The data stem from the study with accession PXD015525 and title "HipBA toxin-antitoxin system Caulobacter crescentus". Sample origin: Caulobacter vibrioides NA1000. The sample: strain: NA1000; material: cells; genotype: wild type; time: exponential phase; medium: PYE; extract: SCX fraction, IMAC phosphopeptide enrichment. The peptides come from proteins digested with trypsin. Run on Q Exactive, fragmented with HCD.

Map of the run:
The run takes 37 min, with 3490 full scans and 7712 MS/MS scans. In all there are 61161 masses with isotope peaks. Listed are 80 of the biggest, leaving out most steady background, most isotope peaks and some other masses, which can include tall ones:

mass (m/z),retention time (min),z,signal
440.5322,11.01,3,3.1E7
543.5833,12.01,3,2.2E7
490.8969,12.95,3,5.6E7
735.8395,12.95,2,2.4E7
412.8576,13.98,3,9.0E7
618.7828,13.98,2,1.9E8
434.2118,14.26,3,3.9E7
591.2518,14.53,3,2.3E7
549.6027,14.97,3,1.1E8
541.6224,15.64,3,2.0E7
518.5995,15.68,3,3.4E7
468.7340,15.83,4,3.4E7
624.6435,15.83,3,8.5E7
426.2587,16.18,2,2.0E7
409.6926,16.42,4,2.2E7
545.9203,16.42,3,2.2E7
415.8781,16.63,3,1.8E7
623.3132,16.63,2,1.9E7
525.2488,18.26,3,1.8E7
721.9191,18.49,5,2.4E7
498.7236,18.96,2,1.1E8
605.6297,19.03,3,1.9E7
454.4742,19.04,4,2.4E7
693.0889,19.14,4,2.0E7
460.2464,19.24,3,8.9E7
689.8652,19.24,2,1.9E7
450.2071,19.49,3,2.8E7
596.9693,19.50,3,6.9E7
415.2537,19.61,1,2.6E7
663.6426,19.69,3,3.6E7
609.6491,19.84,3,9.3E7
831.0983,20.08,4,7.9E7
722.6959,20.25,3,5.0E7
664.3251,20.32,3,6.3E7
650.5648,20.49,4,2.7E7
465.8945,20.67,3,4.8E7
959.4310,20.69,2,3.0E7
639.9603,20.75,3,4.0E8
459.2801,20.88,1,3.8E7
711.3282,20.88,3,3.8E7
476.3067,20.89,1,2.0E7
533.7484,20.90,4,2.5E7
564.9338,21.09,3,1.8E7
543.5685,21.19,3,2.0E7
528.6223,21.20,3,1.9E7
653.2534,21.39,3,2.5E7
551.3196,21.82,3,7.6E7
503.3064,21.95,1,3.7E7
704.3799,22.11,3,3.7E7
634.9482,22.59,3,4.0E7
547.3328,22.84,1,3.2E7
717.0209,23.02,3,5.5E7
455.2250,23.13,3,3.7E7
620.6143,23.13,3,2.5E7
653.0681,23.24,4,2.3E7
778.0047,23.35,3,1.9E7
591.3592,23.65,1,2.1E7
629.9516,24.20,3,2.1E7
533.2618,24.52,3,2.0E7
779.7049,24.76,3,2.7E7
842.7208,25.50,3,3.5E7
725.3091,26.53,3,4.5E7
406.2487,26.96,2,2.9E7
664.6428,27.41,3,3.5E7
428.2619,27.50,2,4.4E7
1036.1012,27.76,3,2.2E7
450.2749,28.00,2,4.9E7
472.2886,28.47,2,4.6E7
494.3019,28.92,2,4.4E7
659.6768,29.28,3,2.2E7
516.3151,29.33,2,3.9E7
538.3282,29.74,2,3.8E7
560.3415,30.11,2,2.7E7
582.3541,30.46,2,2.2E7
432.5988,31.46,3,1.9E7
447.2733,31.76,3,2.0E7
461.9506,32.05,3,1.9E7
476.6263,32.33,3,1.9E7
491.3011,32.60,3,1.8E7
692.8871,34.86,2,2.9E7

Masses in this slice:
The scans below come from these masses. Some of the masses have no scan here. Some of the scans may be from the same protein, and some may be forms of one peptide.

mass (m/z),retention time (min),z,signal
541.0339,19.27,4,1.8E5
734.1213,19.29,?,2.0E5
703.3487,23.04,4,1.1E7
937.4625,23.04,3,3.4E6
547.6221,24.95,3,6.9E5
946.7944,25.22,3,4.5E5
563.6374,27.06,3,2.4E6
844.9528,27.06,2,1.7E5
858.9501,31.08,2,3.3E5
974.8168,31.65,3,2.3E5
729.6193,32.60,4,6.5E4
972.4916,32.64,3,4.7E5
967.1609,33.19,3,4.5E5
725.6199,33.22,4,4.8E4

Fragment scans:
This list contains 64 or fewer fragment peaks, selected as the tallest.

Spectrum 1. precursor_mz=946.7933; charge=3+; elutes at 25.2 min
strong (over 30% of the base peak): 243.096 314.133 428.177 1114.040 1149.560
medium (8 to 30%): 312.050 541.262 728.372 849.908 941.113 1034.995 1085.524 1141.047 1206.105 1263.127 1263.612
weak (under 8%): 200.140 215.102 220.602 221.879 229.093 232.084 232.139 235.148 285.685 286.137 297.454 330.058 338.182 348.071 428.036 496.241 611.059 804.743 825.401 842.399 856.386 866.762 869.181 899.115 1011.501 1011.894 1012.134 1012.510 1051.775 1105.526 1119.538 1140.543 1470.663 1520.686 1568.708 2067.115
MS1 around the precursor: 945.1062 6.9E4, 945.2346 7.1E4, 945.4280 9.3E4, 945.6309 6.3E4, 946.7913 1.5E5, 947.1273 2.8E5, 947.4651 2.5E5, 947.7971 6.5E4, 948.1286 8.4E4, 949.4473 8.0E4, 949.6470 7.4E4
Peak annotations: 728.372 (y(12)(2+)), 849.908 (y(14)(2+) +QD), 1034.995 (y(18)(2+)), 1085.524 (y(19)(2+) +T), 1114.040 (y(20)(2+) +G), 1149.560 (y(21)(2+) +A), 1206.105 (y(22)(2+) +I), 1263.127 (y(23)(2+) +N), 899.115 (y(25)(3+) +VA), 243.096 (b(2) +[Formyl]-DV), 314.133 (b(3) +A), 428.177 (b(4) +N), 541.262 (b(5) +I), 1140.543 (b(12)), 200.140 (y(2)-H2O), 1105.526 (y(20)-NH3(2+)), 1141.047 (y(21)-NH3(2+)), 215.102 (a(2)), 286.137 (a(3)), 941.113 (prec-NH3(3+))
Assignment: [Formyl]-DVANIAGTGVVDQDFRDRNELSYGAK
Assignment confidence: 40%
Source protein: Beta-barrel porin type 2 (CCNA_00162, A0A0H3C3X1), if the peptide is right

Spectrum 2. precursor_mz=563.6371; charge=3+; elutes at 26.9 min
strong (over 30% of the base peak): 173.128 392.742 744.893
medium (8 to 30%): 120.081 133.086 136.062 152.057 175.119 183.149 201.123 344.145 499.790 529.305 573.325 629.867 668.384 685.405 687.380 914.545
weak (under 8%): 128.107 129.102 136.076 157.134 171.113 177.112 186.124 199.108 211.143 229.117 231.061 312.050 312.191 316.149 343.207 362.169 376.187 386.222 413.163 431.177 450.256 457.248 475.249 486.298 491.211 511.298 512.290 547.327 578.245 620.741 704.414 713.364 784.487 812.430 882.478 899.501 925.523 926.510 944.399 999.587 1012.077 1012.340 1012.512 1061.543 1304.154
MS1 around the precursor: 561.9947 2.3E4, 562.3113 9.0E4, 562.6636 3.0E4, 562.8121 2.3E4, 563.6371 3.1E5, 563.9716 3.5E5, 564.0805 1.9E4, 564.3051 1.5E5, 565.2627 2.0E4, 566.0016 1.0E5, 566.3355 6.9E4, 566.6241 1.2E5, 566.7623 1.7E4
Peak annotations: 175.119 (y(1) +R), 685.405 (y(6)), 343.207 (y(6)(2+)), 392.742 (y(7)(2+) +V), 899.501 (y(8) +D), 450.256 (y(8)(2+)), 499.790 (y(9)(2+) +V), 573.325 (y(10)(2+) +F), 629.867 (y(11)(2+) +L), 687.380 (y(12)(2+) +D), 744.893 (y(13)(2+) +D), 201.123 (b(2) +SI), 316.149 (b(3) +D), 431.177 (b(4) +D), 668.384 (y(6)-NH3), 882.478 (y(8)-NH3), 413.163 (b(4)-H2O), 173.128 (a(2)), 229.117 (int. ID), 231.061 (int. DD), 344.145 (int. IDD), 362.169 (int. FVD), 376.187 (int. DLF), 491.211 (int. DDLF), 511.298 (int. PVSAR), 120.081 (Imm-F)
Assignment: SIDDLFVDVPVSARR
Assignment confidence: 99%
Source protein: Probable glycine dehydrogenase (decarboxylating) subunit 1 (gcvPA, B8H4V4)

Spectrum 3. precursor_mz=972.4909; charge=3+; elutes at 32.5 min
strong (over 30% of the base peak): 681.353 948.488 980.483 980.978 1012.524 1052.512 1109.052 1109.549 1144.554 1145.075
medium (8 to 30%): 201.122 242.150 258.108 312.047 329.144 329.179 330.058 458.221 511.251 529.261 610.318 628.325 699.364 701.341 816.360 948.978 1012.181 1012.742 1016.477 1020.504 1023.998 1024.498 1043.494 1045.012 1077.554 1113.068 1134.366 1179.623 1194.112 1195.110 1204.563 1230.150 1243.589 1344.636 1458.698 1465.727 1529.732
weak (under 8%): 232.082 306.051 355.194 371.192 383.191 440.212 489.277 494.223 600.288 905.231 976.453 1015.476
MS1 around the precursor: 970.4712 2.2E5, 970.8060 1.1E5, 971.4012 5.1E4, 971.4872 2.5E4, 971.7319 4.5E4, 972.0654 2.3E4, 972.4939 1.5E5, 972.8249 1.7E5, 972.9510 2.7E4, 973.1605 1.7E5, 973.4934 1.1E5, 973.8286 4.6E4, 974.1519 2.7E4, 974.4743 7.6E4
Peak annotations: 701.341 (y(5)), 816.360 (y(6) +D), 1016.477 (y(8) +SI), 1144.554 (y(10) +GA), 1243.589 (y(11) +V), 1344.636 (y(12) +T), 1458.698 (y(13) +N), 1529.732 (y(14) +A), 980.483 (y(18)(2+)), 1023.998 (y(19)(2+) +S), 1052.512 (y(20)(2+) +G), 1109.052 (y(21)(2+) +L), 1194.112 (y(23)(2+) +VA), 201.122 (b(2) +SI), 329.179 (b(3) +Q), 458.221 (b(4) +E), 529.261 (b(5) +A), 628.325 (b(6) +V), 699.364 (b(7) +A), 1465.727 (y(14)-CH4SO), 1015.476 (y(19)-NH3(2+)), 1020.504 (y(20)-CH4SO(2+)), 1043.494 (y(20)-H2O(2+)), 440.212 (b(4)-H2O), 511.251 (b(5)-H2O), 610.318 (b(6)-H2O), 681.353 (b(7)-H2O), 242.150 (int. IQ), 258.108 (int. QE), 329.144 (int. QEA), 355.194 (int. LGSP), 371.192 (int. IQE), 980.978 (y(18)(2+) 13C), 1024.498 (y(19)(2+) 13C), 1109.549 (y(21)(2+) 13C)
Assignment: SIQEAVALGSPGYIANTVGASIDHELM[Oxidation]R
Assignment confidence: 99%
Source protein: Beta-barrel porin type 2 (CCNA_00162, A0A0H3C3X1)

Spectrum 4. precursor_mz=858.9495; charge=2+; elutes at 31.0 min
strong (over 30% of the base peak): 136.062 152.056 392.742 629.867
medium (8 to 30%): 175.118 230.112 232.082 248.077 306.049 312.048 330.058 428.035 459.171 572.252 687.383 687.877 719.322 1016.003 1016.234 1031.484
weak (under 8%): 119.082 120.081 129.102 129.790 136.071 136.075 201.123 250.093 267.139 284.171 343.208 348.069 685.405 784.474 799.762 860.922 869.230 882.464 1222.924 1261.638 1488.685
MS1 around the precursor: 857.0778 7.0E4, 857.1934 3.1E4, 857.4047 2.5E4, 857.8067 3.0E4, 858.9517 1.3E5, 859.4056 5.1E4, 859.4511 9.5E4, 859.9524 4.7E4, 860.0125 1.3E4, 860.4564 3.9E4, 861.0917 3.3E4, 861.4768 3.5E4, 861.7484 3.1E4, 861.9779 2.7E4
Compared with scan 2, the neutral mass is about 27.99 Da heavier. The peaks in common include scan 2's y(1), y(6), y(7)(2+), y(11)(2+) and y(12)(2+). Shifted by that mass: scan 2's b(4) to 459.171.
Peak annotations: 175.118 (y(1) +R), 685.405 (y(6)), 784.474 (y(7) +V), 392.742 (y(7)(2+)), 629.867 (y(11)(2+)), 687.383 (y(12)(2+) +D), 459.171 (b(4)), 572.252 (b(5) +L), 719.322 (b(6) +F), 882.464 (y(8)-NH3), 201.123 (a(2)), 120.081 (Imm-F)
Assignment: [Formyl]-SIDDLFVDVPVSARR
Assignment confidence: 65%
Source protein: Probable glycine dehydrogenase (decarboxylating) subunit 1 (gcvPA, B8H4V4), if the peptide is right

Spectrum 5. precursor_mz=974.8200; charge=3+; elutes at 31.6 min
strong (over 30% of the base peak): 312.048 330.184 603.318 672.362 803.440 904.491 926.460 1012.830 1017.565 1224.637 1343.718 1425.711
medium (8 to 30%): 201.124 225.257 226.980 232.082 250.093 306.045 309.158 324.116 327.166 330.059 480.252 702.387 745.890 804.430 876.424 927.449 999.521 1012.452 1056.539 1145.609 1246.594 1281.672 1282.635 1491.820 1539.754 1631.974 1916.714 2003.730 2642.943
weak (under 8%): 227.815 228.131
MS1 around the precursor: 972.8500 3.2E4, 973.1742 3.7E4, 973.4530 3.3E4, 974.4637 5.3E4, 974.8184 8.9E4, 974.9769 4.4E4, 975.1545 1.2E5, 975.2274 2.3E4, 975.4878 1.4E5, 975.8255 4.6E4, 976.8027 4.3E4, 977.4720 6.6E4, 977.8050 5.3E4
Peak annotations: 603.318 (y(6)), 702.387 (y(7) +V), 803.440 (y(8) +T), 904.491 (y(9) +T), 1017.565 (y(10) +L), 1145.609 (y(11) +Q), 1343.718 (y(13) +PT), 672.362 (y(13)(2+)), 745.890 (y(14)(2+) +F), 1246.594 (b(12)), 201.124 (int. IS), 327.166 (int. PTQ)
Assignment: EISGFNANANVEWFPTQLTTVGVNASR
Assignment confidence: 90%
Source protein: Beta-barrel porin type 2 (CCNA_00162, A0A0H3C3X1)

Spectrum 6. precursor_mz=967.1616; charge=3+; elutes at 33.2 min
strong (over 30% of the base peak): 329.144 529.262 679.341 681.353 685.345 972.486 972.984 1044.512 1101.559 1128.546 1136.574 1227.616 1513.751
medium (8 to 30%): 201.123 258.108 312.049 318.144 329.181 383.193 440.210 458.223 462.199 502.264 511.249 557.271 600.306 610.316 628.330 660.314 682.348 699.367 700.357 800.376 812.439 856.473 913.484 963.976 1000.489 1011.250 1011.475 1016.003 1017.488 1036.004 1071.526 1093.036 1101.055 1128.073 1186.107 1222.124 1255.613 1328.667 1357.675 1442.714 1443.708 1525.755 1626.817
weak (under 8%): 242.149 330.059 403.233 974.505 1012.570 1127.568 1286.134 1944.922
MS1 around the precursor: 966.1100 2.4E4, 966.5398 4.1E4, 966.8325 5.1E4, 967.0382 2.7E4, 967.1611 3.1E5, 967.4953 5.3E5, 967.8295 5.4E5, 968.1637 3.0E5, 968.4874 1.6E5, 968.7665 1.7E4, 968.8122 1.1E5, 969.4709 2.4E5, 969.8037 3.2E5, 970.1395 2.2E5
Against scan 3, the neutral mass is about 15.99 Da lighter. The peaks in common include scan 3's b(2), b(3), b(4), b(5), b(6) and b(7). Moved by the same mass: that scan's y(5) to 685.345, y(6) to 800.376, y(8) to 1000.489, y(10) to 1128.546, y(11) to 1227.616.
Peak annotations: 685.345 (y(5)), 800.376 (y(6) +D), 1000.489 (y(8) +SI), 1071.526 (y(9) +A), 1128.546 (y(10) +G), 1227.616 (y(11) +V), 1328.667 (y(12) +T), 1442.714 (y(13) +N), 1513.751 (y(14) +A), 1626.817 (y(15) +I), 972.486 (y(18)(2+) +PGY), 1016.003 (y(19)(2+) +S), 1044.512 (y(20)(2+) +G), 1101.055 (y(21)(2+) +L), 1136.574 (y(22)(2+) +A), 1186.107 (y(23)(2+) +V), 201.123 (b(2) +SI), 329.181 (b(3) +Q), 458.223 (b(4) +E), 529.262 (b(5) +A), 628.330 (b(6) +V), 699.367 (b(7) +A), 963.976 (y(18)-NH3(2+)), 1036.004 (y(20)-NH3(2+)), 1127.568 (y(22)-H2O(2+)), 440.210 (b(4)-H2O), 511.249 (b(5)-H2O), 610.316 (b(6)-H2O), 681.353 (b(7)-H2O), 242.149 (int. IQ), 258.108 (int. QE), 318.144 (int. PGY), 329.144 (int. QEA), 502.264 (int. PGYIA), 972.984 (y(18)(2+) 13C), 1101.559 (y(21)(2+) 13C), 1128.073 (y(22)-H2O(2+) 13C), 1443.708 (y(13) 13C)
Assignment: SIQEAVALGSPGYIANTVGASIDHELMR
Assignment confidence: 99%
Source protein: Beta-barrel porin type 2 (CCNA_00162, A0A0H3C3X1)

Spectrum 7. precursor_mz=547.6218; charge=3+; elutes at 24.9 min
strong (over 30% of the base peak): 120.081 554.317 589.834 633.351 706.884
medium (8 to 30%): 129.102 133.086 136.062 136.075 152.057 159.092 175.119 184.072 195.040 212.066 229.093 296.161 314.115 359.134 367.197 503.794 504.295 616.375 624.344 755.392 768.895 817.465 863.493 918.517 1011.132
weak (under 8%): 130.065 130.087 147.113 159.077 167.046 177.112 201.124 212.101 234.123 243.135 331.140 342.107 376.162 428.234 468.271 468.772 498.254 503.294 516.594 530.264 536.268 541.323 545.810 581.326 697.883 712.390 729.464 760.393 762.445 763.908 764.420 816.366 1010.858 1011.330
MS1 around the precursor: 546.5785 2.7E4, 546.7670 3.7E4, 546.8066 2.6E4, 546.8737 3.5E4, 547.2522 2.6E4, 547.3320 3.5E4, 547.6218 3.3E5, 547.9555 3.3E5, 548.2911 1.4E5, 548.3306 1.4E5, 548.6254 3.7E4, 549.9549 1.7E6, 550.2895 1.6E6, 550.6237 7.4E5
Peak annotations: 175.119 (y(1) +R), 468.271 (y(7)(2+)), 503.794 (y(8)(2+) +A), 554.317 (y(9)(2+) +T), 589.834 (y(10)(2+) +A), 633.351 (y(11)(2+) +S), 706.884 (y(12)(2+) +F), 763.908 (y(13)(2+) +N), 229.093 (b(2) +NN), 376.162 (b(3) +F), 428.234 (y(3)-NH3), 541.323 (y(4)-NH3), 817.465 (y(6)-NH3), 918.517 (y(7)-NH3), 581.326 (y(10)-NH3(2+)), 624.344 (y(11)-H2O(2+)), 697.883 (y(12)-H2O(2+)), 755.392 (y(13)-NH3(2+)), 212.066 (b(2)-NH3), 359.134 (b(3)-NH3), 159.077 (int. SA), 120.081 (Imm-F), 136.075 (Imm-Y), 504.295 (y(8)(2+) 13C)
Assignment: NNFSATATYLLNRR
Assignment confidence: 99%
Source protein: Beta-barrel porin type 2 (CCNA_00162, A0A0H3C3X1)

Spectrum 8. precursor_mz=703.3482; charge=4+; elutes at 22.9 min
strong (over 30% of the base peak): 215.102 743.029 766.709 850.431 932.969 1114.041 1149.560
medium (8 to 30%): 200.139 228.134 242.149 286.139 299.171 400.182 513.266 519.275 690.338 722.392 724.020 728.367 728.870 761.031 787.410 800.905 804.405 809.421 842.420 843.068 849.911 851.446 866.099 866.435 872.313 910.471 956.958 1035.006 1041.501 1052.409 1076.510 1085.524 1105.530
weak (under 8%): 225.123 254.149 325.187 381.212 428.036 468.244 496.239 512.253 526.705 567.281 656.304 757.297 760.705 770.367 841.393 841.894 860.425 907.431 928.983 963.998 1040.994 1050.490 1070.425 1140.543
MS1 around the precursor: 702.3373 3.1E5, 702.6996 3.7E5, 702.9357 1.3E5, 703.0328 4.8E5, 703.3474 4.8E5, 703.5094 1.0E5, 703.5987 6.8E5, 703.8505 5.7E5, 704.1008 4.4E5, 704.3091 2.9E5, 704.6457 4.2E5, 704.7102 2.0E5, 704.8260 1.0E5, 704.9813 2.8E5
Peak annotations: 519.275 (y(9)(2+)), 728.367 (y(12)(2+) +FRD), 849.911 (y(14)(2+) +QD), 907.431 (y(15)(2+) +D), 956.958 (y(16)(2+) +V), 1035.006 (y(18)(2+) +GV), 690.338 (y(18)(3+)), 1085.524 (y(19)(2+) +T), 724.020 (y(19)(3+)), 1114.041 (y(20)(2+) +G), 743.029 (y(20)(3+)), 1149.560 (y(21)(2+) +A), 766.709 (y(21)(3+)), 804.405 (y(22)(3+) +I), 842.420 (y(23)(3+) +N), 866.099 (y(24)(3+) +A), 215.102 (b(2) +DV), 286.139 (b(3) +A), 400.182 (b(4) +N), 513.266 (b(5) +I), 200.139 (y(2)-H2O), 841.393 (y(14)-NH3(2+)), 1076.510 (y(19)-H2O(2+)), 1105.530 (y(20)-NH3(2+)), 1140.543 (y(21)-H2O(2+)), 496.239 (b(5)-NH3), 567.281 (b(6)-NH3), 228.134 (int. NI), 242.149 (int. IAG), 299.171 (int. ANI), 728.870 (y(12)(2+) 13C), 841.894 (y(14)-NH3(2+) 13C), 866.435 (y(24)(3+) 13C)
Assignment: DVANIAGTGVVDQDFRDRNELSYGAK
Assignment confidence: 90%
Source protein: Beta-barrel porin type 2 (CCNA_00162, A0A0H3C3X1)

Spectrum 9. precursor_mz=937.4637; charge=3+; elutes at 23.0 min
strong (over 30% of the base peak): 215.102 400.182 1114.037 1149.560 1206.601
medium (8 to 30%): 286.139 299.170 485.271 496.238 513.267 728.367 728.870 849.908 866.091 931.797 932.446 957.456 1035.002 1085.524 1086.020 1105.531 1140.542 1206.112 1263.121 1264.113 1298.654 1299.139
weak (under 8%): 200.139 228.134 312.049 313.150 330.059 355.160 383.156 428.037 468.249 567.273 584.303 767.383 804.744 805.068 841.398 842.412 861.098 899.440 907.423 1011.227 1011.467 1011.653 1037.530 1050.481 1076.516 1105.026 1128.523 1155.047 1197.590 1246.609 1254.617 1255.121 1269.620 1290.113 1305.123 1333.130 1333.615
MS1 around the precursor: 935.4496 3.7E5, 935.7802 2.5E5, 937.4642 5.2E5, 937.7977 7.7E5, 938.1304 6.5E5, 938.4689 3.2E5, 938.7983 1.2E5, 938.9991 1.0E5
The same neutral mass as scan 8, at another charge and at about the same time. Shared peaks include that scan's y(14)(2+), y(15)(2+), y(18)(2+), y(19)(2+), y(20)(2+), y(21)(2+), y(23)(3+) and y(24)(3+).
Peak annotations: 767.383 (y(7)), 1037.530 (y(9) +RN), 728.367 (y(12)(2+) +FRD), 849.908 (y(14)(2+) +QD), 907.423 (y(15)(2+) +D), 1035.002 (y(18)(2+) +GVV), 1085.524 (y(19)(2+) +T), 1114.037 (y(20)(2+) +G), 1149.560 (y(21)(2+) +A), 1206.112 (y(22)(2+) +I), 1263.121 (y(23)(2+) +N), 842.412 (y(23)(3+)), 1298.654 (y(24)(2+) +A), 866.091 (y(24)(3+)), 215.102 (b(2) +DV), 286.139 (b(3) +A), 400.182 (b(4) +N), 513.267 (b(5) +I), 584.303 (b(6) +A), 200.139 (y(2)-H2O), 841.398 (y(14)-NH3(2+)), 1076.516 (y(19)-H2O(2+)), 1105.026 (y(20)-H2O(2+)), 1105.531 (y(20)-NH3(2+)), 1140.542 (y(21)-H2O(2+)), 1197.590 (y(22)-NH3(2+)), 1254.617 (y(23)-NH3(2+)), 1290.113 (y(24)-NH3(2+)), 383.156 (b(4)-NH3), 496.238 (b(5)-NH3), 567.273 (b(6)-NH3), 485.271 (a(5)), 931.797 (prec-NH3(3+)), 228.134 (int. NI), 299.170 (int. ANI), 728.870 (y(12)(2+) 13C), 1086.020 (y(19)(2+) 13C), 1255.121 (y(23)-NH3(2+) 13C)
Assignment: DVANIAGTGVVDQDFRDRNELSYGAK
Assignment confidence: 90%
Source protein: Beta-barrel porin type 2 (CCNA_00162, A0A0H3C3X1)

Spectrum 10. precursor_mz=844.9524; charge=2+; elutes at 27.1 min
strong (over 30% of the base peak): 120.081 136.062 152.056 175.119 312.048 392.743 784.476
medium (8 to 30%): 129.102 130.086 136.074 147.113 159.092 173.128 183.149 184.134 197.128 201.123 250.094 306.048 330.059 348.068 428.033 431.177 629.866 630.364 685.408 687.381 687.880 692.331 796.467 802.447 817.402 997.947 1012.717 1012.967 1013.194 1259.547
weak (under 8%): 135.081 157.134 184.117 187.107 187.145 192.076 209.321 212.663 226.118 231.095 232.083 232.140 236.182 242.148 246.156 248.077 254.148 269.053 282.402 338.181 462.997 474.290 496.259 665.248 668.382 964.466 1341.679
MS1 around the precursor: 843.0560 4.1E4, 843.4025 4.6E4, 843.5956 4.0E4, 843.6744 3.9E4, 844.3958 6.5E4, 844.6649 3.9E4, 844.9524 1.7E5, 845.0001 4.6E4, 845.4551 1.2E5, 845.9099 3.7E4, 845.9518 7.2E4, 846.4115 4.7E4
The same neutral mass as scan 2, at another charge and at about the same time. Shared peaks include scan 2's b(2), b(4), y(1), y(6), y(7)(2+), y(11)(2+) and y(12)(2+).
Peak annotations: 175.119 (y(1) +R), 685.408 (y(6)), 784.476 (y(7) +V), 392.743 (y(7)(2+)), 629.866 (y(11)(2+)), 687.381 (y(12)(2+) +D), 201.123 (b(2) +SI), 431.177 (b(4) +DD), 668.382 (y(6)-NH3), 173.128 (a(2)), 120.081 (Imm-F)
Assignment: SIDDLFVDVPVSARR
Assignment confidence: 90%
Source protein: Probable glycine dehydrogenase (decarboxylating) subunit 1 (gcvPA, B8H4V4)

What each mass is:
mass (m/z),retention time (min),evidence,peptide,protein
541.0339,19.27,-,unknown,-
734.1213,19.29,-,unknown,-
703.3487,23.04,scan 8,DVANIAGTGVVDQDFRDRNELSYGAK,Beta-barrel porin type 2 (A0A0H3C3X1)
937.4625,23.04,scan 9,DVANIAGTGVVDQDFRDRNELSYGAK,Beta-barrel porin type 2 (A0A0H3C3X1)
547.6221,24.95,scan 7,NNFSATATYLLNRR,Beta-barrel porin type 2 (A0A0H3C3X1)
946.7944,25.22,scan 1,[Formyl]-DVANIAGTGVVDQDFRDRNELSYGAK (only a guess),"Beta-barrel porin type 2 (A0A0H3C3X1), if the peptide is right"
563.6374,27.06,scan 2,SIDDLFVDVPVSARR,gcvPA
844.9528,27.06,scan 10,SIDDLFVDVPVSARR,gcvPA
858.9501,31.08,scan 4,[Formyl]-SIDDLFVDVPVSARR (uncertain),"gcvPA, if the peptide is right"
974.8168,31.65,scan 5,EISGFNANANVEWFPTQLTTVGVNASR,Beta-barrel porin type 2 (A0A0H3C3X1)
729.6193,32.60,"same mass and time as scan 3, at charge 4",SIQEAVALGSPGYIANTVGASIDHELM[Oxidation]R,Beta-barrel porin type 2 (A0A0H3C3X1)
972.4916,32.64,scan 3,SIQEAVALGSPGYIANTVGASIDHELM[Oxidation]R,Beta-barrel porin type 2 (A0A0H3C3X1)
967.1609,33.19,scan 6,SIQEAVALGSPGYIANTVGASIDHELMR,Beta-barrel porin type 2 (A0A0H3C3X1)
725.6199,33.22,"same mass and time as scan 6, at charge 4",SIQEAVALGSPGYIANTVGASIDHELMR,Beta-barrel porin type 2 (A0A0H3C3X1)

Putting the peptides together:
- Scans 3, 5, 6, 7, 8 and 9: 4 peptides of Beta-barrel porin type 2 (CCNA_00162, A0A0H3C3X1). These scans cover residues 199-224, 294-348 and 373-386 of its 422 residues. Scan 1 may belong here too.